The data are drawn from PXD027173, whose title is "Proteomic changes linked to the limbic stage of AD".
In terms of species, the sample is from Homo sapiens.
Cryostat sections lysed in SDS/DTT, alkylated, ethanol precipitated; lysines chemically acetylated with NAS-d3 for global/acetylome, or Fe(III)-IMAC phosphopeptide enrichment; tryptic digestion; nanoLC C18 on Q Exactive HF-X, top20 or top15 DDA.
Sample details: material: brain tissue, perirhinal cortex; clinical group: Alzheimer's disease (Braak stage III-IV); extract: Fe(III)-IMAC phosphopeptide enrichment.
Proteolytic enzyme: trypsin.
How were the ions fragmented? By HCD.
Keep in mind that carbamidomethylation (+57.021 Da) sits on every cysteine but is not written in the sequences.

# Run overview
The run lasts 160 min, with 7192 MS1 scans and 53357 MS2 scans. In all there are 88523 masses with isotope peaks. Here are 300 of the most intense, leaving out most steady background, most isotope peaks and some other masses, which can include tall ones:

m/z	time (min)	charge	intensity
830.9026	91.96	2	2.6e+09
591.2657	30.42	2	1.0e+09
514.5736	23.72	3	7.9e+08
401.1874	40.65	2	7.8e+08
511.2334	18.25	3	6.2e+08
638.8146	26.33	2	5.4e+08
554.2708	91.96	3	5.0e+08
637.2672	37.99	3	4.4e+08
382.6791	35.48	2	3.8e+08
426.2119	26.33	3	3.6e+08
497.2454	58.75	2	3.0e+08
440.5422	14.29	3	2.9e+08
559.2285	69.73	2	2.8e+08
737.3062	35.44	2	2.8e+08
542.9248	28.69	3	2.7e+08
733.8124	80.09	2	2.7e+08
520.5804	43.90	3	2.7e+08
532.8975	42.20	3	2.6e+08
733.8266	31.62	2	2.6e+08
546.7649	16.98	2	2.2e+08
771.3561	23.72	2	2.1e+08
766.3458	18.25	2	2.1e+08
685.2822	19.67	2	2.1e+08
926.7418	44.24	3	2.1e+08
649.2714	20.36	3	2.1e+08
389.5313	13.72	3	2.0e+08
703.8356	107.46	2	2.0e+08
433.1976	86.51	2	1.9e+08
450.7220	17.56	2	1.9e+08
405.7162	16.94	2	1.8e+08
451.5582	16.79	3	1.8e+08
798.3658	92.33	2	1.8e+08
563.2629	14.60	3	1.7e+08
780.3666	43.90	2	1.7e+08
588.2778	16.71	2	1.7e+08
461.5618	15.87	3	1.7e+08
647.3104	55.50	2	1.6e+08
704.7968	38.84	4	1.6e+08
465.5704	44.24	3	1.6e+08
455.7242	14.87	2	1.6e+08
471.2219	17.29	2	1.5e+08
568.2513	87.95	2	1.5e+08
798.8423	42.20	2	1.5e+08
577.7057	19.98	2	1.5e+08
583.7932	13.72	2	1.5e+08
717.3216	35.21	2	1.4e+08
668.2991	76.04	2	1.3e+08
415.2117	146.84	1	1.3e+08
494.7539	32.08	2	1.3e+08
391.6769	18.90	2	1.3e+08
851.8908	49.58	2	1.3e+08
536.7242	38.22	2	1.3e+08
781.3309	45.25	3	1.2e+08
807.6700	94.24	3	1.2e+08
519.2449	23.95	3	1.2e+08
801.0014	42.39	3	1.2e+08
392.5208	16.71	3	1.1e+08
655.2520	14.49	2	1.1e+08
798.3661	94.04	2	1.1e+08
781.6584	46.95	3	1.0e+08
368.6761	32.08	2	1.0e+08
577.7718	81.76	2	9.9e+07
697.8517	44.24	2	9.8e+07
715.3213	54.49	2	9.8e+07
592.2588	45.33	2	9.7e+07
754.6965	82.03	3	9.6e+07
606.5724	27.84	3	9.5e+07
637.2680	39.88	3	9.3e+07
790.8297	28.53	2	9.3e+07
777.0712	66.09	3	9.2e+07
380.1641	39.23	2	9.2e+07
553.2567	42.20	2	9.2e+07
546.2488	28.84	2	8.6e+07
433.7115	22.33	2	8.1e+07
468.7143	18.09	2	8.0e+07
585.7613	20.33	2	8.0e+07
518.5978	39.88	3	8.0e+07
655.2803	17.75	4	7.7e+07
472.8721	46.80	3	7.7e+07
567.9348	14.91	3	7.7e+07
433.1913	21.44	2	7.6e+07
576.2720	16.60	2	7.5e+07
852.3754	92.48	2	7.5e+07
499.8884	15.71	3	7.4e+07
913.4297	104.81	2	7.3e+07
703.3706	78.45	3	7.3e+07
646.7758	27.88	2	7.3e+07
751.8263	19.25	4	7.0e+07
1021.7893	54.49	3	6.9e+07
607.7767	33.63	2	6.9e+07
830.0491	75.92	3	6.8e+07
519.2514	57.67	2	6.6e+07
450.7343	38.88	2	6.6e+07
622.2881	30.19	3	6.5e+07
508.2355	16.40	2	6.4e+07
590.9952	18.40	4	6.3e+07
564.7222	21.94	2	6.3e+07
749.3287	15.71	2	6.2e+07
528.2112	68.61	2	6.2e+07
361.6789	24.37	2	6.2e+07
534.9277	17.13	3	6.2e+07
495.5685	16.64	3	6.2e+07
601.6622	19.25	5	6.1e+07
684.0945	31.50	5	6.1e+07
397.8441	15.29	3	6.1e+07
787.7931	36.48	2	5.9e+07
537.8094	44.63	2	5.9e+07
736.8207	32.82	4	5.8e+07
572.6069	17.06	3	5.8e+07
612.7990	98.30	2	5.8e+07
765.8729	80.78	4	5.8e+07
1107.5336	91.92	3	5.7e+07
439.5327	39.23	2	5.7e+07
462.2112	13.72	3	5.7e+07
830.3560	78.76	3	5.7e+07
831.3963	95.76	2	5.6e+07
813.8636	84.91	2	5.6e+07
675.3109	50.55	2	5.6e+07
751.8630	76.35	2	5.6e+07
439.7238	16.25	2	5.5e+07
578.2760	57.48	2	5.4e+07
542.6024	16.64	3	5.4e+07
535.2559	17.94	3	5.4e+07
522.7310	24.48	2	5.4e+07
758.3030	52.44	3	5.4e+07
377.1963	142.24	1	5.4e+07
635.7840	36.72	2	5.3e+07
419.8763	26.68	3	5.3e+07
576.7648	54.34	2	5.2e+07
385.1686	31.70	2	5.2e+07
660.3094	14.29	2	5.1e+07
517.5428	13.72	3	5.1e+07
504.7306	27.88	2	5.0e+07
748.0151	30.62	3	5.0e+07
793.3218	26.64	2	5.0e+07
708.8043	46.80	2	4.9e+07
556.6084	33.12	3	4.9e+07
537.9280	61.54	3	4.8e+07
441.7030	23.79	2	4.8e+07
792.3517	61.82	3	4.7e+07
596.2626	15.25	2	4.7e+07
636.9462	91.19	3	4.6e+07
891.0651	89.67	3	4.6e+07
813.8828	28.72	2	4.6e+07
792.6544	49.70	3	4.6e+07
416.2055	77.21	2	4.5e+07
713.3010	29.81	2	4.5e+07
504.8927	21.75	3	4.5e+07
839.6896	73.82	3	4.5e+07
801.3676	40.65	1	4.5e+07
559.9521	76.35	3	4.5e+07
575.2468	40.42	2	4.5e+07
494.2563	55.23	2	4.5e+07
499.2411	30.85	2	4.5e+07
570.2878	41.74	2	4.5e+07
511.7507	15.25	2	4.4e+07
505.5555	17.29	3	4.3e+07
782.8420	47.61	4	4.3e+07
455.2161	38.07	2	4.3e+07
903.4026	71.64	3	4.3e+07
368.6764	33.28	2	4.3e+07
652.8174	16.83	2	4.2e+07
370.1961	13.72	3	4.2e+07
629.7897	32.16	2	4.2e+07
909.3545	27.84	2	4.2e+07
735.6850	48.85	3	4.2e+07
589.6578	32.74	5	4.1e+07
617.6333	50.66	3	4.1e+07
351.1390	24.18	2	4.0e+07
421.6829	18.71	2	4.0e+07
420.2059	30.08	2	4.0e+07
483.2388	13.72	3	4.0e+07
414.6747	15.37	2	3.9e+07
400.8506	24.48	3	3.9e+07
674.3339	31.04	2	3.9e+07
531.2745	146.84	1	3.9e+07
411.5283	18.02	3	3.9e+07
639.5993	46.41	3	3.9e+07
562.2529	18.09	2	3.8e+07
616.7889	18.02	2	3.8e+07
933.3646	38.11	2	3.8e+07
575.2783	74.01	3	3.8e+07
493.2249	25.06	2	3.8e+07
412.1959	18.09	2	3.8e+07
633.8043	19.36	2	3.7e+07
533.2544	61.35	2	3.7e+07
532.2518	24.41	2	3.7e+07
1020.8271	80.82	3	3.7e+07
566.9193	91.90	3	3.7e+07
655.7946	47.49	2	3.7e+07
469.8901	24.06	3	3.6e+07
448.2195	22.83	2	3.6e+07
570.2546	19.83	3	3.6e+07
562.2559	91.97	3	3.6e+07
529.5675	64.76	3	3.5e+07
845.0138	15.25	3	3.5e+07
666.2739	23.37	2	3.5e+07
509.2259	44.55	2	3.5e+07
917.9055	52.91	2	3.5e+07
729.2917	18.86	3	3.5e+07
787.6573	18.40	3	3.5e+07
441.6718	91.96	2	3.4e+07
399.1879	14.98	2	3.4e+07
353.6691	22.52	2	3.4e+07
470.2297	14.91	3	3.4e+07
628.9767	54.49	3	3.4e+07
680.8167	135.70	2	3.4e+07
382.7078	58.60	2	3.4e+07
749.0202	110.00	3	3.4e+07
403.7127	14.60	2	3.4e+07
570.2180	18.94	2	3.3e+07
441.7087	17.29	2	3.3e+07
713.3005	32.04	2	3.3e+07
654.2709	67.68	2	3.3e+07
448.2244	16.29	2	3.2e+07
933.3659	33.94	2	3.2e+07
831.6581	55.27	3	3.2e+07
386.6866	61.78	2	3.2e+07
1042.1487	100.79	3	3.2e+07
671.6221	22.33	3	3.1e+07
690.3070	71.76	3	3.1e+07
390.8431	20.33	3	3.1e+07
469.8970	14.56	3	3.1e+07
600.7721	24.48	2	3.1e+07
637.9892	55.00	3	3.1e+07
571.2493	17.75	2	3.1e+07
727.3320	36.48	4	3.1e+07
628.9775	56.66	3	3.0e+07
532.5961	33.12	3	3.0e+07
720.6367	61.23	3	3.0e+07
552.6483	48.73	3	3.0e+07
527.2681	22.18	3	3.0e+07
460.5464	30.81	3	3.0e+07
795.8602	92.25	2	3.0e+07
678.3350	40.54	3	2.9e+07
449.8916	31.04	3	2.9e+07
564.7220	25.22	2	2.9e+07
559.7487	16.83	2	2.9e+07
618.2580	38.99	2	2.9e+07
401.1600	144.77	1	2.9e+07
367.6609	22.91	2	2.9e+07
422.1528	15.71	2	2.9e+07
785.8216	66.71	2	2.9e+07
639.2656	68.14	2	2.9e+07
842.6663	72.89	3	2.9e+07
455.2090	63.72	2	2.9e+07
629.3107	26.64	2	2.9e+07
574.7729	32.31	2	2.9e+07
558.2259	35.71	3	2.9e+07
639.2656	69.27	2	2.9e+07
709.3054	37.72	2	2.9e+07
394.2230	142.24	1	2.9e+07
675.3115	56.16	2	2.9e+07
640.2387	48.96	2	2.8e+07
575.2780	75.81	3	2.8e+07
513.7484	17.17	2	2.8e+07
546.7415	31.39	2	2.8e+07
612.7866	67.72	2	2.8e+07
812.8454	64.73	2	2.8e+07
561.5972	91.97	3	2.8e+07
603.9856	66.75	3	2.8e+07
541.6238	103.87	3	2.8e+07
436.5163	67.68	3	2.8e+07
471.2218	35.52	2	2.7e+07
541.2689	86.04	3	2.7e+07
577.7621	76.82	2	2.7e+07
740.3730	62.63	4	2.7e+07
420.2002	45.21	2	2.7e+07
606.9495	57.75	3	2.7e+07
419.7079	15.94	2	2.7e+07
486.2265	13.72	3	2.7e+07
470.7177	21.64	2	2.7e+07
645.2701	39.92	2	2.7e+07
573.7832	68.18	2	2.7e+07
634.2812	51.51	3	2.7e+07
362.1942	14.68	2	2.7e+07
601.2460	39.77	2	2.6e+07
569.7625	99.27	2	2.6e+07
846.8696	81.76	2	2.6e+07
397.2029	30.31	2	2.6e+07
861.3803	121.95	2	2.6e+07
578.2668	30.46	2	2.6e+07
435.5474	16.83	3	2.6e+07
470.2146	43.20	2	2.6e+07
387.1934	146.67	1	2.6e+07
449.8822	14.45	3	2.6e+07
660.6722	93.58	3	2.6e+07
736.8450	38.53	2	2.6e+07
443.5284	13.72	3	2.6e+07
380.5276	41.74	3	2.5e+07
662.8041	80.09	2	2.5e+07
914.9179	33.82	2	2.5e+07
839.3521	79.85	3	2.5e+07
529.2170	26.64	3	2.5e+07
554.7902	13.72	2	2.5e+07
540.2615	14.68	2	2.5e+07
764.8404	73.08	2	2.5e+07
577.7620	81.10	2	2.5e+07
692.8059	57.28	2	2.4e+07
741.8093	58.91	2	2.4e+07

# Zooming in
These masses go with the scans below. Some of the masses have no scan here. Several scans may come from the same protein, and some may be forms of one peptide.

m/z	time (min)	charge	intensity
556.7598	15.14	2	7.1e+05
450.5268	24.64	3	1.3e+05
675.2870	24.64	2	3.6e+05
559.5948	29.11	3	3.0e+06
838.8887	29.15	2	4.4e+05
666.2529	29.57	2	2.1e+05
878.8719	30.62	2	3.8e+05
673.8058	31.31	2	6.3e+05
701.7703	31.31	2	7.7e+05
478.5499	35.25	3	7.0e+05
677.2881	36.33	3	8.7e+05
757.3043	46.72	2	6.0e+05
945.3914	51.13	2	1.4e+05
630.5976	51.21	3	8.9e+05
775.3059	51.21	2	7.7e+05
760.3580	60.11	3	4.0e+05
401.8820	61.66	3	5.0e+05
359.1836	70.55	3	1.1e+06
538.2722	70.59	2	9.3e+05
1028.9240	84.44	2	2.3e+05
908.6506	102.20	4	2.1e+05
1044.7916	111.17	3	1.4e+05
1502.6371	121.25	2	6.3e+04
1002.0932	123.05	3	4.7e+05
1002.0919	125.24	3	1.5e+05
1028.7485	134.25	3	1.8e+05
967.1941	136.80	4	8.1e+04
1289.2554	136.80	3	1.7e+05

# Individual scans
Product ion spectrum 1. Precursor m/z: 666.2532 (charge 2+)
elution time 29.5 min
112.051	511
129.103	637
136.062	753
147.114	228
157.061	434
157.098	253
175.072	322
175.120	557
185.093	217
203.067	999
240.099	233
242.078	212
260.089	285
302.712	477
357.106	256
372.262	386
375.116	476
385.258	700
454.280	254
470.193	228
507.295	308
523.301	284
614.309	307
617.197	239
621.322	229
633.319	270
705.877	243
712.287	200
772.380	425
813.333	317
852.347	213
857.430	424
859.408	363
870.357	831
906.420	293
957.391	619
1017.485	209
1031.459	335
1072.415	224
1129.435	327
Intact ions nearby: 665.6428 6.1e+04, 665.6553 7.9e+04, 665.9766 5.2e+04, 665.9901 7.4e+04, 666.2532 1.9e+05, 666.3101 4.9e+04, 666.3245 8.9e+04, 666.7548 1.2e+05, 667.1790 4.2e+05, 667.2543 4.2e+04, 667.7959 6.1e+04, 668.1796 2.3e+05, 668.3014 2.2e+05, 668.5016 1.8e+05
Assignment: SDGDSGTCS[+79.9663]PLR
Est. probability: 0.99
Protein: Alpha-adducin (ADD1, P35611)
What each peak is: 203.067 b2+, 870.357 y7+, 385.258 y3+, 957.391 y8+, 175.120 y1+, 375.116 b4+, 772.380 y7-H3PO4+, 859.408 y8-H3PO4+, 1031.459 y10-H3PO4+, 1129.435 y10+, 175.072 a2+, 813.333 y6+, 614.309 y5-H3PO4+, 260.089 b3+, 357.106 b4-H2O+, 454.280 y4-H3PO4+, 470.193 y8-H2O++, 1072.415 y9+, 852.347 y7-H2O+, 242.078 b3-H2O+, 712.287 y5+

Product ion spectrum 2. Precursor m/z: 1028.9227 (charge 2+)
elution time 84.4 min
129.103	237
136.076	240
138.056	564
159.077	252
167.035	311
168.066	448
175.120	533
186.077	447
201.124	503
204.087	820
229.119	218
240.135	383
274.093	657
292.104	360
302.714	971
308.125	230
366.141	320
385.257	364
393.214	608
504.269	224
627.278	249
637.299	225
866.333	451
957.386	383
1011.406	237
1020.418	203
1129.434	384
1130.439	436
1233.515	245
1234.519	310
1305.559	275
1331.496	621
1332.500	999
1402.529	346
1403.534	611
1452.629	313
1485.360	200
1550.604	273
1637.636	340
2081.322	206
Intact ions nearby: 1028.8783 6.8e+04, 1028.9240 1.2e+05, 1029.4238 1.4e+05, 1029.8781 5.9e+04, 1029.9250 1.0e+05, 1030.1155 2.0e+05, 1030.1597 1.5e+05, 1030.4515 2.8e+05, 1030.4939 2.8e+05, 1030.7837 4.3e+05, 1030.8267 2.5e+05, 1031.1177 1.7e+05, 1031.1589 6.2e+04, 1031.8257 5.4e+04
Compared with scan 1, the neutral mass is about 725.34 Da heavier. Recurring here: scan 1's y1+, y3+, y8+ and y10+.
Assignment: VTGYSFASDGDSGTCS[+79.9663]PLR
Est. probability: 0.75
Next best: VTGYSFASDGDSGT[+79.9663]CSPLR 0.10
Protein: Alpha-adducin (ADD1, P35611)
What each peak is (first sequence): 1332.500 y12+ M+1, 1331.496 y12+, 175.120 y1+, 201.124 b2+, 1130.439 y10+ M+1, 1129.434 y10+, 240.135 b3-H2O+, 957.386 y8+, 385.257 y3+, 1402.529 y13+, 1234.519 y12-H3PO4+ M+1, 1233.515 y12-H3PO4+, 136.076 immonium Y, 308.125 internal GYS, 637.299 b6-H2O+, 1020.418 precursor-NH3++

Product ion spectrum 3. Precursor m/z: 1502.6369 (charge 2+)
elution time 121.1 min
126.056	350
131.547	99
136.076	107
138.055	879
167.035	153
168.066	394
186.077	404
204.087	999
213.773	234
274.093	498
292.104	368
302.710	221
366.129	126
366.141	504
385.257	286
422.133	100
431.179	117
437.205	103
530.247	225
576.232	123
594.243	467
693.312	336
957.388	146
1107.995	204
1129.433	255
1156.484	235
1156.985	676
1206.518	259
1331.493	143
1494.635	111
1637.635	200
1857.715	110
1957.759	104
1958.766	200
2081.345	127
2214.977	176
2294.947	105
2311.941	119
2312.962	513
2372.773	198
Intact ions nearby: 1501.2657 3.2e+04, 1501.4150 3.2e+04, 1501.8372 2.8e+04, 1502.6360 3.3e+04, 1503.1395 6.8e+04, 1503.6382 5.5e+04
Relative to scan 1, this peptide measures about 1672.77 Da heavier. Recurring here: that scan's y3+, y8+ and y10+.
Assignment: YSDVEVPASVTGYSFASDGDSGTCS[+79.9663]PLR
Est. probability: 0.80
Next best: YSDVEVPASVTGYSFASDGDSGT[+79.9663]CSPLR 0.05
Protein: Alpha-adducin (ADD1, P35611)
What each peak is (first sequence): 594.243 b5+, 693.312 b6+, 385.257 y3+, 1129.433 y10+, 1156.484 y22++, 1958.766 y18+ M+1, 957.388 y8+, 1331.493 y12+, 366.129 b3+, 576.232 b5-H2O+, 2311.941 y22+, 431.179 internal SDVE, 136.076 immonium Y, 2294.947 y22-NH3+, 1957.759 y18+

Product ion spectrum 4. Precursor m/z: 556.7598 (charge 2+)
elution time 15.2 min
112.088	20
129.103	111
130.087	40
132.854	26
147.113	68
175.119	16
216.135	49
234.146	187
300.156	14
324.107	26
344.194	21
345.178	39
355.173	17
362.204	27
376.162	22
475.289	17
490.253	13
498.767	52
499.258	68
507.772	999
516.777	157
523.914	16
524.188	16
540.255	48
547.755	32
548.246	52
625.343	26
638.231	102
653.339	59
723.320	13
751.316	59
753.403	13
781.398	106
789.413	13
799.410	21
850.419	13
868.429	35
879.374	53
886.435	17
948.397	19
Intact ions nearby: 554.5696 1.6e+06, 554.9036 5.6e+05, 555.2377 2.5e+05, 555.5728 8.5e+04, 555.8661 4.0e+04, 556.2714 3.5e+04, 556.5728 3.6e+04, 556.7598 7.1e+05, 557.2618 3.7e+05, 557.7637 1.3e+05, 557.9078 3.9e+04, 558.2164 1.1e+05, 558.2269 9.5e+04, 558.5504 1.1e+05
Assignment: RS[+79.9663]EANLQSK
Est. probability: 0.99
Protein: P2Y purinoceptor 1 (P2RY1, P47900)
What each peak is: 507.772 precursor-H3PO4++, 234.146 y2+, 129.103 y1-H2O+, 781.398 b7-H3PO4+, 638.231 b5+, 147.113 y1+, 653.339 b6-H3PO4+, 751.316 b6+, 879.374 b7+, 548.246 precursor-NH3++, 216.135 y2-H2O+, 540.255 b5-H3PO4+, 130.087 y1-NH3+, 345.178 y3-NH3+, 868.429 b8-H3PO4+, 547.755 precursor-H2O++, 362.204 y3+, 324.107 b2+, 376.162 b6++, 344.194 y3-H2O+, 112.088 immonium R-NH3, 948.397 b8-H2O+, 475.289 y4+, 355.173 b3-H3PO4+, 524.188 b4+, 723.320 a6+, 789.413 y7+

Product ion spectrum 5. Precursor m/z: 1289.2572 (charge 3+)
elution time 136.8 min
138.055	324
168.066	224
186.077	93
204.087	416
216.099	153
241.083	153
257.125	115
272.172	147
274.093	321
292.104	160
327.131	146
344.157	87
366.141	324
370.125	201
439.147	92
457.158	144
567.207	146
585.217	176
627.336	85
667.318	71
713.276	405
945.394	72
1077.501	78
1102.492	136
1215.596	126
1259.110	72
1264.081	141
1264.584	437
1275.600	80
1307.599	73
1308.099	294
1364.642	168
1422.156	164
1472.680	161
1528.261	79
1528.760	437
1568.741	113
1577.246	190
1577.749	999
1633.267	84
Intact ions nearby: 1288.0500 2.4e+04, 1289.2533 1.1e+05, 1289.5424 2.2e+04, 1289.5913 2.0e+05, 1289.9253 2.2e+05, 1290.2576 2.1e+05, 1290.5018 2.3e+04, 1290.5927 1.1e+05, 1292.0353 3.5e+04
Assignment: [-17.0265]-QEESQQPLTDLSPAGVTVLGAFGDS[+79.9663]PTPTPDHEEPR
Est. probability: 0.85
Protein: PILR alpha-associated neural protein (PIANP, Q8IYJ0)
What each peak is: 713.276 b6+, 370.125 b3+, 1577.246 y30++, 585.217 b5+, 241.083 b2+, 272.172 y2+, 567.207 b5-H2O+, 457.158 b4+, 1264.081 y24++, 1568.741 y30-NH3++, 439.147 b4-H2O+, 344.157 internal SQQ, 627.336 internal PLTDLS, 1275.600 y11+, 1528.261 y30-H3PO4++, 1077.501 y9+, 1307.599 y25++, 945.394 y17++, 667.318 y5+

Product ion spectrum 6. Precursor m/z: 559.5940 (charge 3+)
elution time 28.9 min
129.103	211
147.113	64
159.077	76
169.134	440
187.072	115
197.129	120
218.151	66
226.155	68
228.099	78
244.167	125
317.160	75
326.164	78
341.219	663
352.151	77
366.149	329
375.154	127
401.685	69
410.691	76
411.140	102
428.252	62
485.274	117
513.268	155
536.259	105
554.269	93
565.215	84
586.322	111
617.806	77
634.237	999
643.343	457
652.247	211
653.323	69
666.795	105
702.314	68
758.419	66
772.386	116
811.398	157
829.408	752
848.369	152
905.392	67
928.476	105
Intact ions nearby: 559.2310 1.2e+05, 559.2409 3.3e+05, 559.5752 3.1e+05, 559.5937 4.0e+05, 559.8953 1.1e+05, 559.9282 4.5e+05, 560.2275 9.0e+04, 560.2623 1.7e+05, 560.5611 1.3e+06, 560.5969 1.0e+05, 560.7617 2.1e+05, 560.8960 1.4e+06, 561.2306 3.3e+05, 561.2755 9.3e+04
Assignment: SRS[+79.9663]PGSPVGEGTGSPPK
Est. probability: 0.85
Next best: S[+79.9663]RSPGSPVGEGTGSPPK 0.10
Protein: Alpha-adducin (ADD1, P35611)
What each peak is (first sequence): 634.237 b6-H2O+, 829.408 y9+, 341.219 y3+, 643.343 y7+, 169.134 internal PV-CO, 366.149 b7-H2O++, 129.103 y1-H2O+, 652.247 b6+, 811.398 y9-H2O+, 513.268 y11++, 848.369 b8+, 375.154 b7++, 244.167 y2+, 197.129 internal PV, 485.274 y5+, 772.386 y8+, 187.072 internal GE, 586.322 y6+, 928.476 y10+, 411.140 b3+, 554.269 b6-H3PO4+, 565.215 b5+, 326.164 b7-H3PO4++, 159.077 internal GT, 226.155 y2-H2O+, 905.392 b9+, 147.113 y1+, 428.252 y4+

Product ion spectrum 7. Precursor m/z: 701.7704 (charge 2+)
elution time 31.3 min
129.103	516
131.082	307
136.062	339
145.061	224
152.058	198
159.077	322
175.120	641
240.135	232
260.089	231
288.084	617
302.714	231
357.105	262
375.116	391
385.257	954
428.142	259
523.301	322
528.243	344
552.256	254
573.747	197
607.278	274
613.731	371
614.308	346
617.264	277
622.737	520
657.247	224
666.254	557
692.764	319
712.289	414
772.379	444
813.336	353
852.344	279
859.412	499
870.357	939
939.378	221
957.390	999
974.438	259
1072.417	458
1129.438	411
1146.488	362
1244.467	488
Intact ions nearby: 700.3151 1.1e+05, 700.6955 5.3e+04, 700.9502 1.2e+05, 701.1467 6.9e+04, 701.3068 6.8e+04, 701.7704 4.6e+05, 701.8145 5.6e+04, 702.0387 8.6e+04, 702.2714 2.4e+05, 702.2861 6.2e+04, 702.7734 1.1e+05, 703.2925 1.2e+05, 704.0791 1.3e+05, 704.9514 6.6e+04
Relative to scan 1, this peptide measures about 71.03 Da heavier. Shared peaks include scan 1's y1+, y3+, y5+, y6+, y7+, y8+, y9+ and y10+.
Assignment: ASDGDSGTCS[+79.9663]PLR
Est. probability: 0.99
Protein: Alpha-adducin (ADD1, P35611)
What each peak is: 957.390 y8+, 385.257 y3+, 870.357 y7+, 175.120 y1+, 288.084 internal DGD, 666.254 y12++, 622.737 y11++, 859.412 y8-H3PO4+, 1244.467 y11+, 1072.417 y9+, 772.379 y7-H3PO4+, 712.289 y5+, 1129.438 y10+, 375.116 internal SDGD, 613.731 y11-H2O++, 1146.488 y11-H3PO4+, 813.336 y6+, 614.308 y5-H3PO4+, 159.077 b2+, 692.764 precursor-H2O++, 131.082 a2+, 852.344 y7-H2O+, 617.264 y12-H3PO4++, 428.142 b5-H2O+, 974.438 y9-H3PO4+, 552.256 y4+, 260.089 internal SDG, 145.061 internal SG, 657.247 y12-H2O++, 939.378 y8-H2O+, 573.747 y11-H3PO4++

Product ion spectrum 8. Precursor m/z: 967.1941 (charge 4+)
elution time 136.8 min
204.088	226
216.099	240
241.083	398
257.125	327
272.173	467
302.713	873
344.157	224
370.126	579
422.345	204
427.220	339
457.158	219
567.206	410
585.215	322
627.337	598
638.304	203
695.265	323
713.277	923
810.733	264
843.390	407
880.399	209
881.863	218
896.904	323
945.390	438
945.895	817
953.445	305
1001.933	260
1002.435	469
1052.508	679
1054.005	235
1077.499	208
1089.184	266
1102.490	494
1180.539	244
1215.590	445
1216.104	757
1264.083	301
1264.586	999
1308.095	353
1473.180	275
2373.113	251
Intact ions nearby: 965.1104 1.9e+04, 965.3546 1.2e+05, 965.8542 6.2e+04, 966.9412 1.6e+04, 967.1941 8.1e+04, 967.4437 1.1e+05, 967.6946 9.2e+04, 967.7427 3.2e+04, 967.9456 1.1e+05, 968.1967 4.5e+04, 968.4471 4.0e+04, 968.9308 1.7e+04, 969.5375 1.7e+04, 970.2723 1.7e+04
Same neutral mass as scan 5, in a different charge state and at about the same time. Recurring here: that scan's b3+, b4+, b5+, b6+, y2+, y9+, y17++ and y24++.
Assignment: [-17.0265]-QEESQQPLTDLSPAGVTVLGAFGDS[+79.9663]PTPTPDHEEPR
Est. probability: 0.85
Protein: PILR alpha-associated neural protein (PIANP, Q8IYJ0)
What each peak is: 713.277 b6+, 945.895 y17++ M+1, 627.337 internal PLTDLS, 370.126 b3+, 1002.435 y18++ M+1, 272.173 y2+, 945.390 y17++, 567.206 b5-H2O+, 241.083 b2+, 427.220 internal PLTD, 695.265 b6-H2O+, 585.215 b5+, 1264.083 y24++, 1001.933 y18++, 344.157 internal SQQ, 457.158 b4+, 1077.499 y9+, 638.304 y11++

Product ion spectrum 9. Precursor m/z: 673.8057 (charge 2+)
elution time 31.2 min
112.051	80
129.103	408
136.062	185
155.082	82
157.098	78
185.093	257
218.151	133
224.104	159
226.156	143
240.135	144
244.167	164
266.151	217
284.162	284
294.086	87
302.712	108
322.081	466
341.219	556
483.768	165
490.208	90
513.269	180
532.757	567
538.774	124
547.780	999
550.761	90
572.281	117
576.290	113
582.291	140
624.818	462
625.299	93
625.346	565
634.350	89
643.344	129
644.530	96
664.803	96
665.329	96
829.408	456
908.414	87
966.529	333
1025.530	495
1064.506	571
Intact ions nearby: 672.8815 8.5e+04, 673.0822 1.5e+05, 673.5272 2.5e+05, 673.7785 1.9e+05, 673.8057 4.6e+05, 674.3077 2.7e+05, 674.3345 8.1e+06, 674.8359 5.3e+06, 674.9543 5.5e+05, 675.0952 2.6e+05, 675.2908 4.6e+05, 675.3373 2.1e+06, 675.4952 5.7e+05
Against scan 6, the neutral mass is about 330.16 Da lighter. Shared peaks include scan 6's y2+, y3+, y7+, y9+ and y11++. Moved by the same mass: that scan's b6+ to 322.081 (b3+ here).
Assignment: PGS[+79.9663]PVGEGTGSPPK
Est. probability: 0.99
Protein: Alpha-adducin (ADD1, P35611)
What each peak is: 547.780 y12-H3PO4++, 341.219 y3+, 1025.530 y11+, 322.081 b3+, 624.818 precursor-H3PO4++, 829.408 y9+, 129.103 y1-H2O+, 185.093 internal SP, 513.269 y11++, 244.167 y2+, 224.104 b3-H3PO4+, 226.156 y2-H2O+, 643.344 y7+, 576.290 y13-H3PO4++, 664.803 precursor-H2O++, 294.086 a3+, 908.414 b11-H3PO4+, 155.082 b2+, 157.098 internal VG

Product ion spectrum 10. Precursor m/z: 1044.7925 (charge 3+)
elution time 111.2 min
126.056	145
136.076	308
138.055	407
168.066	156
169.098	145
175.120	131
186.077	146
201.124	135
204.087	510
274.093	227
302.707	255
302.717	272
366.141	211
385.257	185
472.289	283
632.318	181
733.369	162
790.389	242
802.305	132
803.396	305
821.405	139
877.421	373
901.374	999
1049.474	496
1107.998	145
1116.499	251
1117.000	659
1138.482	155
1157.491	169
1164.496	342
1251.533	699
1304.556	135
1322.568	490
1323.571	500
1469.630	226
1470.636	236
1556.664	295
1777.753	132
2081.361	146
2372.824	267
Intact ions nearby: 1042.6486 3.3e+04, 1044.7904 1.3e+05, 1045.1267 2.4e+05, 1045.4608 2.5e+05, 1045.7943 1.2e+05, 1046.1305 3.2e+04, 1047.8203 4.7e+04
Assignment: KYS[+79.9663]DVEVPASVTGYSFASDGDSGTCSPLR
Est. probability: 0.95
Next best: KY[+79.9663]SDVEVPASVTGYSFASDGDSGTCSPLR 0.05
Protein: Alpha-adducin (ADD1, P35611)
What each peak is (first sequence): 901.374 b7+, 1251.533 y12+, 1117.000 y22++ M+1, 1323.571 y13+ M+1, 1049.474 y10+, 1322.568 y13+, 877.421 y8+, 1164.496 y11+, 136.076 immonium Y, 803.396 b7-H3PO4+, 1556.664 y15+, 472.289 y4+, 1116.499 y22++, 790.389 y7+, 1470.636 b28-H2O++, 1469.630 y14+, 385.257 y3+, 632.318 y5+, 733.369 y6+, 1138.482 b10-H2O+, 169.098 internal PA, 1107.998 y22-NH3++, 201.124 internal VT, 1304.556 y13-H2O+, 802.305 b6+, 175.120 y1+

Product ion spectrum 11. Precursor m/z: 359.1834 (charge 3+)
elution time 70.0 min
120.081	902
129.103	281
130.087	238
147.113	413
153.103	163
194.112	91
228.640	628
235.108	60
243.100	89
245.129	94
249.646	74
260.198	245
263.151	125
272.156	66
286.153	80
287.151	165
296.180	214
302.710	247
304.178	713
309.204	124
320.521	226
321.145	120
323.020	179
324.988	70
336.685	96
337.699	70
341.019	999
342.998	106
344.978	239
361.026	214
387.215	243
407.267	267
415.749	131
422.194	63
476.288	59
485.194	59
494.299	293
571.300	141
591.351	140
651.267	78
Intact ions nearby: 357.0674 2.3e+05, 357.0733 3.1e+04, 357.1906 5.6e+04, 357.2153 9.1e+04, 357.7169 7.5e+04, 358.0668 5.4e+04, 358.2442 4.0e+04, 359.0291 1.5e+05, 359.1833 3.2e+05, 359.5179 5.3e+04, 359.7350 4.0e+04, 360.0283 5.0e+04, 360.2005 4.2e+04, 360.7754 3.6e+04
Assignment: FRT[+79.9663]PSFLK
Est. probability: 0.99
Protein: Alpha-adducin (ADD1, P35611) (or a close relative)
What each peak is: 120.081 immonium F, 304.178 b2+, 147.113 y1+, 494.299 y4+, 129.103 y1-H2O+, 407.267 y3+, 260.198 y2+, 387.215 b3-H3PO4+, 130.087 y1-NH3+, 296.180 y5++, 287.151 b2-NH3+, 571.300 b5-H3PO4+, 591.351 y5+, 415.749 y7-H3PO4++, 194.112 b3-H3PO4++, 243.100 b3++, 286.153 b5-H3PO4++, 651.267 b5-H2O+, 337.699 y6-H3PO4++, 235.108 internal SF, 476.288 y4-H2O+, 485.194 b3+

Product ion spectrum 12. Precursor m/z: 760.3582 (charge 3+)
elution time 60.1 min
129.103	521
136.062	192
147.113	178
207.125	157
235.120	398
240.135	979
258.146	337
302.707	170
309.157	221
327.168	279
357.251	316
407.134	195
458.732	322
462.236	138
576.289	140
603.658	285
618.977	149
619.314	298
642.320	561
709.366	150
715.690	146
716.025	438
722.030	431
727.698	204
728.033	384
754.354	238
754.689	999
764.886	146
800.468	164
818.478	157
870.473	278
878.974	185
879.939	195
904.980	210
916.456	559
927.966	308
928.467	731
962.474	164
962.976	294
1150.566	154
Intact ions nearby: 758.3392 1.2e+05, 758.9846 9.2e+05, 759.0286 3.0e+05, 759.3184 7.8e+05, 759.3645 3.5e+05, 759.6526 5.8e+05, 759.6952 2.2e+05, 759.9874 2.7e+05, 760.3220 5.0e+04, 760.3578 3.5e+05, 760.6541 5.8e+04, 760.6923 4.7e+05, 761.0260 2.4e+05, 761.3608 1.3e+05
Assignment: EKS[+79.9663]PPDQPAVPHPPPST[+79.9663]PIK
Est. probability: 0.55
Next best: EKS[+79.9663]PPDQPAVPHPPPS[+79.9663]TPIK 0.35
Protein: Alpha-adducin (ADD1, P35611)
What each peak is (first sequence): 754.689 precursor-NH3+++, 240.135 b2-H2O+, 916.456 y8+, 129.103 y1-H2O+, 235.120 internal PH, 728.033 precursor-H3PO4+++ M+1, 258.146 b2+, 458.732 y8++, 357.251 y3+, 927.966 y17++, 619.314 y17+++ M+1, 962.976 y18-H3PO4++ M+1, 327.168 b3-H3PO4+, 754.354 precursor-H2O+++, 727.698 precursor-H3PO4+++, 407.134 b3-H2O+, 878.974 y17-H3PO4++, 147.113 y1+, 962.474 y18-H3PO4++, 818.478 y8-H3PO4+, 207.125 internal PH-CO, 1150.566 y10+, 709.366 y13++, 618.977 y17+++, 764.886 y14-NH3++

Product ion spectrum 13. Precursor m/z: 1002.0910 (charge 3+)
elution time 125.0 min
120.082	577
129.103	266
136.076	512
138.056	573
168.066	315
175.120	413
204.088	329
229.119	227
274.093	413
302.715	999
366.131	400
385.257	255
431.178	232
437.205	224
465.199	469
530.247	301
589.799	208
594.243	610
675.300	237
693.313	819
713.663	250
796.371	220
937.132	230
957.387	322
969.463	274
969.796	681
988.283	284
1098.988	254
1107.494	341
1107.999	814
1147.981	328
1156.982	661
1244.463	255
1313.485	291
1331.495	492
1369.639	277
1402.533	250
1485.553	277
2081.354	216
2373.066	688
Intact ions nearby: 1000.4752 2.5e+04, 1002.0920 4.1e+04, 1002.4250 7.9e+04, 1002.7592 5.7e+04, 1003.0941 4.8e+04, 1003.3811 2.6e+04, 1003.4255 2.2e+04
Against scan 7, the neutral mass is about 1601.72 Da heavier. The peaks in common include scan 7's y1+, y3+, y8+ and y11+.
Assignment: YSDVEVPASVTGYSFASDGDSGTCS[+79.9663]PLR
Est. probability: 0.70
Next best: YSDVEVPASVTGYSFASDGDSGT[+79.9663]CSPLR 0.10; YSDVEVPASVTGYSFASDGDS[+79.9663]GTCSPLR 0.05
Protein: Alpha-adducin (ADD1, P35611)
What each peak is (first sequence): 693.313 b6+, 1107.999 y22-H3PO4++ M+1, 594.243 b5+, 120.082 immonium F, 136.076 immonium Y, 1331.495 y12+, 465.199 b4+, 175.120 y1+, 366.131 b3+, 1107.494 y22-H3PO4++, 1147.981 y22-NH3++, 957.387 y8+, 1313.485 y12-H2O+, 385.257 y3+, 1244.463 y11+, 1402.533 y13+, 675.300 b6-H2O+, 431.178 internal SDVE, 229.119 internal VE, 437.205 a4+

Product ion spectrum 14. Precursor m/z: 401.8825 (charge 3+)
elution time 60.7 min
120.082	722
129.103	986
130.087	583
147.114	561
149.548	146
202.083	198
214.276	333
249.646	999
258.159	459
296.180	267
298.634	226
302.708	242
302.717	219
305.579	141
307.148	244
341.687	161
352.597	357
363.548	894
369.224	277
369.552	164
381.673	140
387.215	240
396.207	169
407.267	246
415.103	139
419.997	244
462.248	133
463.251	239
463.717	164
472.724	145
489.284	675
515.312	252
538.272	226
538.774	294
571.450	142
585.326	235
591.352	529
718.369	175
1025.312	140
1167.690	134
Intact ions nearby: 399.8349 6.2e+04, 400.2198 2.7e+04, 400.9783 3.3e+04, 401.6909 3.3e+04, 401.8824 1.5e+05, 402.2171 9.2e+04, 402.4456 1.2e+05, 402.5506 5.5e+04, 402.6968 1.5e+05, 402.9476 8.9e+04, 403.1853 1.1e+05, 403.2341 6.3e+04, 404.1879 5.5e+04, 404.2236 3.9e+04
Against scan 11, the neutral mass is about 128.10 Da heavier. Recurring here: that scan's y1+, y3+, y5+ and y5++. Moved by the same mass, divided by the ion's charge: that scan's b3++ to 307.148 (b4++ here).
Assignment: KFRT[+79.9663]PSFLK
Est. probability: 0.99
Protein: Alpha-adducin (ADD1, P35611) (or a close relative)
What each peak is: 129.103 y1-H2O+, 120.082 immonium F, 489.284 y8-H3PO4++, 130.087 y1-NH3+, 147.114 y1+, 591.352 y5+, 258.159 b2-H2O+, 538.774 y8++ M+1, 369.224 precursor-H3PO4+++, 296.180 y5++, 515.312 b4-H3PO4+, 407.267 y3+, 307.148 b4++, 298.634 b4-NH3++, 538.272 y8++, 396.207 precursor-NH3+++, 463.717 b7-H2O++, 472.724 b7++

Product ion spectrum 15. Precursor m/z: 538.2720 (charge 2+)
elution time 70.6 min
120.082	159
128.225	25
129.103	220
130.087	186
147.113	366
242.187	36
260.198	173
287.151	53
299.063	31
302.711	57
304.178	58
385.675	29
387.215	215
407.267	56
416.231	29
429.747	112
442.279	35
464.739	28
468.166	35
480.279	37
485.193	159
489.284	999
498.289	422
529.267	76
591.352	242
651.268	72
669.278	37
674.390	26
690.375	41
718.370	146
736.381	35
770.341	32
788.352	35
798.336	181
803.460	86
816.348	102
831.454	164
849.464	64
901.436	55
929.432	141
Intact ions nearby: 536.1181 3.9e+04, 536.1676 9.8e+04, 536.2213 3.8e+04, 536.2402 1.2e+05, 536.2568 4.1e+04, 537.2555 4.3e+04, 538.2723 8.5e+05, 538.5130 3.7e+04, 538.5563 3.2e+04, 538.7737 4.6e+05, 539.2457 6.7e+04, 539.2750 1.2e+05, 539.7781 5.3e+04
The same neutral mass as scan 11, in a different charge state. The peaks in common include scan 11's b2+, b3+, y1+, y2+, y3+ and y5+.
Assignment: FRT[+79.9663]PSFLK
Est. probability: 0.99
Protein: Alpha-adducin (ADD1, P35611) (or a close relative)
What each peak is: 489.284 precursor-H3PO4++, 147.113 y1+, 591.352 y5+, 129.103 y1-H2O+, 387.215 b3-H3PO4+, 130.087 y1-NH3+, 798.336 b6-H2O+, 260.198 y2+, 831.454 b7-H3PO4+, 485.193 b3+, 120.082 immonium F, 718.370 b6-H3PO4+, 929.432 b7+, 816.348 b6+, 529.267 precursor-H2O++, 651.268 b5-H2O+, 304.178 b2+, 407.267 y3+, 901.436 a7+, 287.151 b2-NH3+, 669.278 b5+, 242.187 y2-H2O+, 468.166 b3-NH3+, 788.352 a6+, 416.231 b7-H3PO4++, 464.739 y7++, 674.390 y6-H3PO4+

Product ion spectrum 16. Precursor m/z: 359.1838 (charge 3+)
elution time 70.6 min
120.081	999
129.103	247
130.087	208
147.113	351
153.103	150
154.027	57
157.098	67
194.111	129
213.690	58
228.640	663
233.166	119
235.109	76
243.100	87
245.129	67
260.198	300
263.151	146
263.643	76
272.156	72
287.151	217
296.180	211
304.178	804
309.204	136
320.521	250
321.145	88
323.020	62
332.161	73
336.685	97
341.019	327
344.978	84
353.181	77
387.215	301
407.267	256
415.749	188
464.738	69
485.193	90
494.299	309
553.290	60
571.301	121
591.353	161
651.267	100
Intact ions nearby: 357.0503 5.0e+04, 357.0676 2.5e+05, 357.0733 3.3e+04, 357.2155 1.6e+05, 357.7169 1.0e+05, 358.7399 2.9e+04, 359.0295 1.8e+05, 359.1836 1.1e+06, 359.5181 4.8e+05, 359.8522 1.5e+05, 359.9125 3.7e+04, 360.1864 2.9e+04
The same neutral mass as scan 15, at another charge and at about the same time. The peaks in common include that scan's b2+, b3+, y1+, y2+, y3+, y5+ and y7++.
Assignment: FRT[+79.9663]PSFLK
Est. probability: 0.99
Protein: Alpha-adducin (ADD1, P35611) (or a close relative)
What each peak is: 120.081 immonium F, 304.178 b2+, 147.113 y1+, 494.299 y4+, 387.215 b3-H3PO4+, 260.198 y2+, 407.267 y3+, 129.103 y1-H2O+, 287.151 b2-NH3+, 296.180 y5++, 130.087 y1-NH3+, 415.749 y7-H3PO4++, 591.353 y5+, 194.111 b3-H3PO4++, 571.301 b5-H3PO4+, 651.267 b5-H2O+, 485.193 b3+, 243.100 b3++, 353.181 precursor-H2O+++, 235.109 internal SF, 332.161 internal PSF, 464.738 y7++

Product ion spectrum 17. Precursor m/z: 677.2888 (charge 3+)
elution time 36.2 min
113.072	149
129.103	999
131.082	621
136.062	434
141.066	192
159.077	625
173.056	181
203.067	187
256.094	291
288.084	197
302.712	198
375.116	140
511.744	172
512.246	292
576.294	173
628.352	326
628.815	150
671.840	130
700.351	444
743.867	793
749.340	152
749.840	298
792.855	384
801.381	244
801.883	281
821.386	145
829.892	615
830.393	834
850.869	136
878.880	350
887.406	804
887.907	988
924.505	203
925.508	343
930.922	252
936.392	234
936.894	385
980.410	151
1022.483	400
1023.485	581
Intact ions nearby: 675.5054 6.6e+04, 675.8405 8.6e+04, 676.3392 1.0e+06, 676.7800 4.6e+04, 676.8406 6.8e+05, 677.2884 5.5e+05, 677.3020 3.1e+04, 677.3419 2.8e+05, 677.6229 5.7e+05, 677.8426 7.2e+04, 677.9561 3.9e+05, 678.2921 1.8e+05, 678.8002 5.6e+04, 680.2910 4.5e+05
Assignment: ASDGDSGTCSPLRHS[+79.9663]FQK
Est. probability: 0.45
Next best: ASDGDSGTCS[+79.9663]PLRHSFQK 0.35; ASDGDSGT[+79.9663]CSPLRHSFQK 0.10
Protein: Alpha-adducin (ADD1, P35611)
What each peak is (first sequence): 129.103 y1-H2O+, 887.907 y16-H3PO4++ M+1, 830.393 y15-H3PO4++ M+1, 887.406 y16-H3PO4++, 743.867 y13-H3PO4++, 159.077 b2+, 131.082 a2+, 829.892 y15-H3PO4++, 700.351 y12-H3PO4++, 936.894 y16++ M+1, 792.855 y13++, 878.880 y15++, 256.094 b3-H2O+, 801.883 y14-H3PO4++ M+1, 930.922 y17-H3PO4++, 801.381 y14-H3PO4++, 936.392 y16++, 288.084 internal DGD, 141.066 b2-H2O+, 203.067 internal SD, 173.056 internal DG, 749.340 y12++, 375.116 internal SDGD, 671.840 y11-H3PO4++

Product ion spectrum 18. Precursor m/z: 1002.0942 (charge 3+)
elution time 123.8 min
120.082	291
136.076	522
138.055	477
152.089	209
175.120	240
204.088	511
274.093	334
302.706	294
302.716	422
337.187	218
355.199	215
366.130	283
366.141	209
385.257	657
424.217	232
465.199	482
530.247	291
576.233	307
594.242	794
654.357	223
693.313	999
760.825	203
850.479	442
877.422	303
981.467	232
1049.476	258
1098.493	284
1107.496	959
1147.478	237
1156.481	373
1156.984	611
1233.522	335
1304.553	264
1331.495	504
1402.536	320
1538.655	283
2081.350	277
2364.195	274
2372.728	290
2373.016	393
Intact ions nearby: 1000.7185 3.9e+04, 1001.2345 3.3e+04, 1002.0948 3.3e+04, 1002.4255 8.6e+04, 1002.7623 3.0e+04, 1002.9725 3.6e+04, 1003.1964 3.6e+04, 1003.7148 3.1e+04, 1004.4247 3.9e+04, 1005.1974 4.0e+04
Compared with scan 10, this peptide measures about 128.09 Da lighter. Shared peaks include scan 10's y1+, y3+, y8+ and y10+.
Assignment: YSDVEVPASVTGYSFAS[+79.9663]DGDSGTCSPLR
Est. probability: 0.85
Protein: Alpha-adducin (ADD1, P35611)
What each peak is: 693.313 b6+, 1107.496 y22-H3PO4++, 594.242 b5+, 385.257 y3+, 1156.984 y22++ M+1, 136.076 immonium Y, 1331.495 y12+, 465.199 b4+, 1156.481 y22++, 1233.522 y12-H3PO4+, 1402.536 y13+, 576.233 b5-H2O+, 877.422 y8+, 120.082 immonium F, 1538.655 y15-H3PO4+, 366.130 b3+, 1304.553 y13-H3PO4+, 1049.476 y10+, 175.120 y1+, 1147.478 y11-NH3+, 355.199 internal VPAS

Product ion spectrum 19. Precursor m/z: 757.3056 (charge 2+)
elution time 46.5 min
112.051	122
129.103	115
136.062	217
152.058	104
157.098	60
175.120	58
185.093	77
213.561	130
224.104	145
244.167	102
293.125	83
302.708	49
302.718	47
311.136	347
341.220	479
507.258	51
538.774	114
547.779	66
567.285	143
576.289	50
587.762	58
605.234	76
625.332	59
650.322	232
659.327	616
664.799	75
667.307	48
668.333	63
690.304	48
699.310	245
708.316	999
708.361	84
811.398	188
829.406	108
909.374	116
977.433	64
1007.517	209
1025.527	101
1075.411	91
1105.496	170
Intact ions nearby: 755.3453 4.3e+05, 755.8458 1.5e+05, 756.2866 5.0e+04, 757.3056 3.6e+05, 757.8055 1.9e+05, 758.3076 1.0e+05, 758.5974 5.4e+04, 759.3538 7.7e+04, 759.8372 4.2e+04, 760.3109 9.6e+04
Assignment: SPGS[+79.9663]PVGEGTGS[+79.9663]PPK
Est. probability: 0.45
Next best: S[+79.9663]PGSPVGEGTGS[+79.9663]PPK 0.35; SPGS[+79.9663]PVGEGT[+79.9663]GSPPK 0.10; S[+79.9663]PGSPVGEGT[+79.9663]GSPPK 0.05
Protein: Alpha-adducin (ADD1, P35611)
What each peak is (first sequence): 708.316 precursor-H3PO4++, 341.220 y3+, 311.136 b4-H3PO4+, 1007.517 y11-H3PO4+, 811.398 y9-H3PO4+, 1105.496 y11+, 224.104 b3-H2O+, 909.374 y9+, 129.103 y1-H2O+, 244.167 y2+, 1075.411 b12-H3PO4+, 185.093 b2+, 605.234 b6+, 664.799 y14-H3PO4++, 157.098 a2+, 625.332 y7-H3PO4+, 587.762 y12-H3PO4++, 507.258 b6-H3PO4+

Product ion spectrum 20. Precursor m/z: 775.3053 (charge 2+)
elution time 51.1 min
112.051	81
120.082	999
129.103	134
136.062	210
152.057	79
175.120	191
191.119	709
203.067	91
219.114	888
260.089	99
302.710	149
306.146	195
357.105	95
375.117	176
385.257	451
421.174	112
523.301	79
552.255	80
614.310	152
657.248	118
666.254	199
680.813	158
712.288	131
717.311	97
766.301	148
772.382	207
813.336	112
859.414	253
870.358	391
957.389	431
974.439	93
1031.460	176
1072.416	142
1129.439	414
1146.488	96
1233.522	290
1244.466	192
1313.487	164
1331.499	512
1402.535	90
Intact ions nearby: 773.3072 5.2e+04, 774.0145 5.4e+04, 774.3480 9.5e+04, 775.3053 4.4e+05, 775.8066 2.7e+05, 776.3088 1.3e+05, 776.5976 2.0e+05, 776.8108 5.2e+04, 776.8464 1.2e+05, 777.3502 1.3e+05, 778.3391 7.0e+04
Relative to scan 7, this peptide measures about 147.07 Da heavier. Recurring here: scan 7's y5+, y6+, y7+, y8+, y9+, y10+, y11+ and y12++. Moved by the same mass: scan 7's b2+ to 306.146 (b3+ here).
Assignment: FASDGDSGTCS[+79.9663]PLR
Est. probability: 0.99
Protein: Alpha-adducin (ADD1, P35611)
What each peak is: 120.082 immonium F, 219.114 b2+, 191.119 a2+, 1331.499 y12+, 385.257 y3+, 957.389 y8+, 1129.439 y10+, 870.358 y7+, 1233.522 y12-H3PO4+, 859.414 y8-H3PO4+, 772.382 y7-H3PO4+, 666.254 y12++, 306.146 b3+, 1244.466 y11+, 175.120 y1+, 375.117 internal SDGD, 1031.460 y10-H3PO4+, 1313.487 y12-H2O+, 614.310 y5-H3PO4+, 766.301 precursor-H2O++, 1072.416 y9+, 712.288 y5+, 657.248 y12-H2O++, 813.336 y6+, 421.174 b4+, 260.089 internal SDG, 1146.488 y11-H3PO4+, 974.439 y9-H3PO4+, 203.067 internal SD, 1402.535 y13+, 552.255 y4+

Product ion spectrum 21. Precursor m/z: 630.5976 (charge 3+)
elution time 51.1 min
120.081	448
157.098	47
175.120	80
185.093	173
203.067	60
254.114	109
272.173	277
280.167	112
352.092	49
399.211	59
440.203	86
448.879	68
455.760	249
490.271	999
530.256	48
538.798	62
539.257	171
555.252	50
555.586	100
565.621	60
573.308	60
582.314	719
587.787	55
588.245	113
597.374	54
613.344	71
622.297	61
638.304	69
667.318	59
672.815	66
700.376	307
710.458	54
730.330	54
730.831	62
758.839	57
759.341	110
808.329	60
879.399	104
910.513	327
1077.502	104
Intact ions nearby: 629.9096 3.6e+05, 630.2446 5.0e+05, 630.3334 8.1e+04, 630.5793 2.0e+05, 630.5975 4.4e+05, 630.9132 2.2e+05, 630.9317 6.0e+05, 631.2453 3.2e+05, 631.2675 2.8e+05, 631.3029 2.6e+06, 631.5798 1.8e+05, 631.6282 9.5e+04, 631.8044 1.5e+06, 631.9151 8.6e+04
Relative to scan 8, the neutral mass is about 1975.98 Da lighter. Recurring here: that scan's y2+, y9+ and y11++.
Assignment: GAFGDS[+79.9663]PTPTPDHEEPR
Est. probability: 0.95
Protein: PILR alpha-associated neural protein (PIANP, Q8IYJ0)
What each peak is: 120.081 immonium F, 272.173 y2+, 539.257 y9++, 1077.502 y9+, 879.399 y7+, 440.203 y7++, 175.120 y1+, 638.304 y11++, 672.815 y12-H3PO4++, 730.831 y13-H3PO4++ M+1, 667.318 y5+, 758.839 y14-H3PO4++, 730.330 y13-H3PO4++, 530.256 y4+

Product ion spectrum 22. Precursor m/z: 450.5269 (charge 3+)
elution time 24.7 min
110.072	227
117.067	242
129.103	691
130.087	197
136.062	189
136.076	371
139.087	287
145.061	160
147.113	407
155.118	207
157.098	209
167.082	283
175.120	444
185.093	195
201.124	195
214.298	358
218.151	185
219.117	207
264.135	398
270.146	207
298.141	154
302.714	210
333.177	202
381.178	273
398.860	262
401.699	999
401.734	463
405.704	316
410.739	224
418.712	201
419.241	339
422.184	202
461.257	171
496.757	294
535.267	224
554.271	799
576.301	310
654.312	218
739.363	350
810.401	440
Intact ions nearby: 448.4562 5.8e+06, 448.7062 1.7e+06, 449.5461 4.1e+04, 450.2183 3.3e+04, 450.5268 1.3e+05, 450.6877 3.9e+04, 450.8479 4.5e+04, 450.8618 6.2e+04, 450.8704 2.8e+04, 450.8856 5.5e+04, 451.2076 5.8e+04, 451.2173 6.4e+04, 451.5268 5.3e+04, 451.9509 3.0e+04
Assignment: GSDS[+79.9663]IAYDKGEK
Est. probability: 0.99
Protein: Alpha-adducin (ADD1, P35611)
What each peak is: 554.271 y10-H3PO4++, 129.103 y1-H2O+, 810.401 y7+, 147.113 y1+, 136.076 immonium Y, 739.363 y6+, 405.704 y7++, 576.301 y5+, 496.757 y9-H3PO4++, 117.067 a2+, 333.177 y3+, 130.087 y1-NH3+, 145.061 b2+

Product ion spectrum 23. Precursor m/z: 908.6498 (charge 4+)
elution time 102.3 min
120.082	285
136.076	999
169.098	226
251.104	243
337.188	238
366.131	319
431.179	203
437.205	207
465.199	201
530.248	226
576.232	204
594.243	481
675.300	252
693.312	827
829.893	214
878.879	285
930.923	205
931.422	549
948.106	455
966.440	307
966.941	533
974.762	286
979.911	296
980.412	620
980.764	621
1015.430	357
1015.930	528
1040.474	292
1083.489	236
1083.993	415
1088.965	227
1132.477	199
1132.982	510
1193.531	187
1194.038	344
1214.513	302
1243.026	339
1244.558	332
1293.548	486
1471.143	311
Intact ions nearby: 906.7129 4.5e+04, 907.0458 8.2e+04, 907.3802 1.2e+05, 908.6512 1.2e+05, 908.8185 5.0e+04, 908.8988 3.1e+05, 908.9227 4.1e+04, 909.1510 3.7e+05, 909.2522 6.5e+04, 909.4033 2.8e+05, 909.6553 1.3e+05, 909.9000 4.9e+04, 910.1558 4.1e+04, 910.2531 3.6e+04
Assignment: YSDVEVPASVTGYSFASDGDSGTCS[+79.9663]PLRHSFQK
Est. probability: 0.40
Next best: YSDVEVPASVTGYSFASDGDS[+79.9663]GTCSPLRHSFQK 0.20; YSDVEVPASVTGYSFASDGDSGTCSPLRHS[+79.9663]FQK 0.20; YSDVEVPASVTGYSFASDGDSGT[+79.9663]CSPLRHSFQK 0.05
Protein: Alpha-adducin (ADD1, P35611)
What each peak is (first sequence): 136.076 immonium Y, 693.312 b6+, 980.412 y17++ M+1, 966.941 y18-H3PO4++ M+1, 1015.930 y18++ M+1, 1132.982 y20++ M+1, 594.243 b5+, 1083.993 y20-H3PO4++ M+1, 1015.430 y18++, 1194.038 y22-H3PO4++ M+1, 366.131 b3+, 966.440 y18-H3PO4++, 979.911 y17++, 878.879 y15++, 120.082 immonium F, 675.300 b6-H2O+, 251.104 b2+, 1083.489 y20-H3PO4++, 1088.965 y19++, 169.098 internal PA, 829.893 y15-H3PO4++, 437.205 a4+, 930.923 y17-H3PO4++, 576.232 b5-H2O+, 431.179 internal SDVE, 465.199 b4+, 1132.477 y20++, 1193.531 y22-H3PO4++

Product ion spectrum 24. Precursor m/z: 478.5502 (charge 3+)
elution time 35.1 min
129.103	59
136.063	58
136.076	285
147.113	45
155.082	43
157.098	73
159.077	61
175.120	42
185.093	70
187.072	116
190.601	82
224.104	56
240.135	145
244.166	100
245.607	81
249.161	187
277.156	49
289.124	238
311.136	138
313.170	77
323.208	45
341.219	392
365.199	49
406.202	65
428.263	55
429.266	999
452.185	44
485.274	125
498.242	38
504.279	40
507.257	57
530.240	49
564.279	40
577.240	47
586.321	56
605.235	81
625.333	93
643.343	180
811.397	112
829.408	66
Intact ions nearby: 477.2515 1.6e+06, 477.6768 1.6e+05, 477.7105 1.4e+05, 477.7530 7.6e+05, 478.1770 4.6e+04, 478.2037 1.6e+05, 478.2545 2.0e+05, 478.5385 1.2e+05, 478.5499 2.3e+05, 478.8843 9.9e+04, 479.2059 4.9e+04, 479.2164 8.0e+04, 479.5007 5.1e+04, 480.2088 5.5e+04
Against scan 9, this peptide measures about 87.03 Da heavier. Shared peaks include scan 9's y2+, y3+, y7+ and y9+.
Assignment: SPGS[+79.9663]PVGEGTGSPPK
Est. probability: 0.75
Next best: S[+79.9663]PGSPVGEGTGSPPK 0.20
Protein: Alpha-adducin (ADD1, P35611)
What each peak is (first sequence): 341.219 y3+, 643.343 y7+, 311.136 b4-H3PO4+, 485.274 y5+, 811.397 y9-H2O+, 244.166 y2+, 625.333 y7-H2O+, 605.235 b6+, 313.170 y7-H2O++, 157.098 a2+, 185.093 b2+, 829.408 y9+, 406.202 y9-H2O++, 129.103 y1-H2O+, 507.257 b6-H3PO4+, 224.104 b3-H2O+, 586.321 y6+, 577.240 a6+, 147.113 y1+, 323.208 y3-H2O+, 564.279 b7-H3PO4+

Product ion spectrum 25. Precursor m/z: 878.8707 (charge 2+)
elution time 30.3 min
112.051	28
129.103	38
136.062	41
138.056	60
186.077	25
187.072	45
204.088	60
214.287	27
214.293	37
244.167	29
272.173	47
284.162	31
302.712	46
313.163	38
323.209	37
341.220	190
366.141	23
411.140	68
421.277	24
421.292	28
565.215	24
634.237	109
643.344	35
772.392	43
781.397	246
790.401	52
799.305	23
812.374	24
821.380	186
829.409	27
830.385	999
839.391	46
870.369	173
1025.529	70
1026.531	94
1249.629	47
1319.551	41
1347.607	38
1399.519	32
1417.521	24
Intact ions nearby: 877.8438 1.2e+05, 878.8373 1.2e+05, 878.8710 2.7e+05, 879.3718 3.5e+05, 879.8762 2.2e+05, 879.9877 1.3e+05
Relative to scan 6, the neutral mass is about 79.97 Da heavier. The peaks in common include that scan's b3+, b5+, y2+, y3+, y7+, y8+ and y9+.
Assignment: SRS[+79.9663]PGS[+79.9663]PVGEGTGSPPK
Est. probability: 0.60
Next best: S[+79.9663]RSPGS[+79.9663]PVGEGTGSPPK 0.35
Protein: Alpha-adducin (ADD1, P35611)
What each peak is (first sequence): 341.220 y3+, 634.237 b6-H3PO4+, 1025.529 y11+, 411.140 b3+, 772.392 y8+, 313.163 b3-H3PO4+, 129.103 y1-H2O+, 323.209 y3-H2O+, 643.344 y7+, 244.167 y2+, 829.409 y9+, 565.215 b5+

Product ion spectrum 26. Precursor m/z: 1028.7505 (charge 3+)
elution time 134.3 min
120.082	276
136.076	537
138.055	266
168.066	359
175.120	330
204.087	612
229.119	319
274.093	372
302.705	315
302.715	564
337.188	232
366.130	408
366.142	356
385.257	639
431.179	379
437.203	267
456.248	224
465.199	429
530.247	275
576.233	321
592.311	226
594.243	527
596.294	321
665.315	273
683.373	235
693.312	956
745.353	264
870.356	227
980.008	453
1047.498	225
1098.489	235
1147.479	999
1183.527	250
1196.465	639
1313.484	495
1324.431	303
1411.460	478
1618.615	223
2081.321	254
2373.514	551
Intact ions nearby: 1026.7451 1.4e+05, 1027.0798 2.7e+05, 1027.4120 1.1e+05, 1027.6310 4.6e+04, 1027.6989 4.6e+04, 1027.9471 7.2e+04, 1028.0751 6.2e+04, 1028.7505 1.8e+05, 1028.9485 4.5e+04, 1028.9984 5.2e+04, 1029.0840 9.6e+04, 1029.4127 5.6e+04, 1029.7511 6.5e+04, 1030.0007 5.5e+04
Compared with scan 18, the neutral mass is about 79.97 Da heavier. Recurring here: scan 18's b3+, b4+, b5+, b6+, y1+ and y3+. Shifted by that mass, divided by the ion's charge: scan 18's y12+ to 1411.460, y22++ to 1196.465.
Assignment: YSDVEVPASVTGYSFASDGDS[+79.9663]GTCS[+79.9663]PLR
Est. probability: 0.80
Next best: YSDVEVPASVTGYSFASDGDS[+79.9663]GT[+79.9663]CSPLR 0.05
Protein: Alpha-adducin (ADD1, P35611)
What each peak is (first sequence): 1147.479 y22-H3PO4++, 693.312 b6+, 1196.465 y22++, 385.257 y3+, 136.076 immonium Y, 594.243 b5+, 1313.484 y12-H3PO4+, 1411.460 y12+, 465.199 b4+, 366.130 b3+, 431.179 internal SDVE, 175.120 y1+, 576.233 b5-H2O+, 229.119 internal VE, 1324.431 y11+, 120.082 immonium F, 665.315 a6+, 437.203 a4+, 870.356 y7+, 1047.498 b10+, 456.248 internal PASVT, 1618.615 y15-H3PO4+

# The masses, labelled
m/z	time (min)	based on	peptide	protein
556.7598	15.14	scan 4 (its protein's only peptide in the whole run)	RS[+79.9663]EANLQSK	P2RY1 (rests on one peptide)
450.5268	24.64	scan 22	GSDS[+79.9663]IAYDKGEK	ADD1
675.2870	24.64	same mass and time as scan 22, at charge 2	GSDS[+79.9663]IAYDKGEK	ADD1
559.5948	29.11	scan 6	SRS[+79.9663]PGSPVGEGTGSPPK (site uncertain)	ADD1
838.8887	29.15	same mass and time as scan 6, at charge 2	SRS[+79.9663]PGSPVGEGTGSPPK (site uncertain)	ADD1
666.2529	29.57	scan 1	SDGDSGTCS[+79.9663]PLR	ADD1
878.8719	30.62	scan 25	SRS[+79.9663]PGS[+79.9663]PVGEGTGSPPK (site uncertain)	ADD1
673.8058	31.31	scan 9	PGS[+79.9663]PVGEGTGSPPK	ADD1
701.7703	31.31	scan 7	ASDGDSGTCS[+79.9663]PLR	ADD1
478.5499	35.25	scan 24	SPGS[+79.9663]PVGEGTGSPPK (site uncertain)	ADD1
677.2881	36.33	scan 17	ASDGDSGTCSPLRHS[+79.9663]FQK (site uncertain)	ADD1
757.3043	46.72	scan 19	SPGS[+79.9663]PVGEGTGS[+79.9663]PPK (site uncertain)	ADD1
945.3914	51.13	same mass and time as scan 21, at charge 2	GAFGDS[+79.9663]PTPTPDHEEPR	PIANP
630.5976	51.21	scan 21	GAFGDS[+79.9663]PTPTPDHEEPR	PIANP
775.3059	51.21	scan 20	FASDGDSGTCS[+79.9663]PLR	ADD1
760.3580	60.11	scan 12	EKS[+79.9663]PPDQPAVPHPPPST[+79.9663]PIK (site uncertain)	ADD1
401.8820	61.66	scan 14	KFRT[+79.9663]PSFLK	ADD1 (or a close relative)
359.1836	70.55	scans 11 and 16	FRT[+79.9663]PSFLK	ADD1 (or a close relative)
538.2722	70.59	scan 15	FRT[+79.9663]PSFLK	ADD1 (or a close relative)
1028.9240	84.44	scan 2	VTGYSFASDGDSGTCS[+79.9663]PLR (site uncertain)	ADD1
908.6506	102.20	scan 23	YSDVEVPASVTGYSFASDGDSGTCS[+79.9663]PLRHSFQK (site uncertain)	ADD1
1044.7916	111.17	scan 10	KYS[+79.9663]DVEVPASVTGYSFASDGDSGTCSPLR (site uncertain)	ADD1
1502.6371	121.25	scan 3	YSDVEVPASVTGYSFASDGDSGTCS[+79.9663]PLR (site uncertain)	ADD1
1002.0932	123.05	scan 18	YSDVEVPASVTGYSFAS[+79.9663]DGDSGTCSPLR	ADD1
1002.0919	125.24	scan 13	YSDVEVPASVTGYSFASDGDSGTCS[+79.9663]PLR (site uncertain)	ADD1
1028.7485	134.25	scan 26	YSDVEVPASVTGYSFASDGDS[+79.9663]GTCS[+79.9663]PLR (site uncertain)	ADD1
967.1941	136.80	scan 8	[-17.0265]-QEESQQPLTDLSPAGVTVLGAFGDS[+79.9663]PTPTPDHEEPR	PIANP
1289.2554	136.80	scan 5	[-17.0265]-QEESQQPLTDLSPAGVTVLGAFGDS[+79.9663]PTPTPDHEEPR	PIANP

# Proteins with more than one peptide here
- Scans 1, 2, 3, 6, 7, 9, 10, 11, 12, 13, 14, 15, 16, 17, 18, 19, 20, 22, 23, 24, 25 and 26: 15 peptides of Alpha-adducin (ADD1, P35611). These scans cover residues 132-143, 353-369, 406-439, 598-617 and 721-729 of its 737 residues. 2 of the peptides could also come from a close relative.
- Scans 5, 8 and 21: 2 peptides of PILR alpha-associated neural protein (PIANP, Q8IYJ0). These scans cover residues 221-256 of its 282 residues.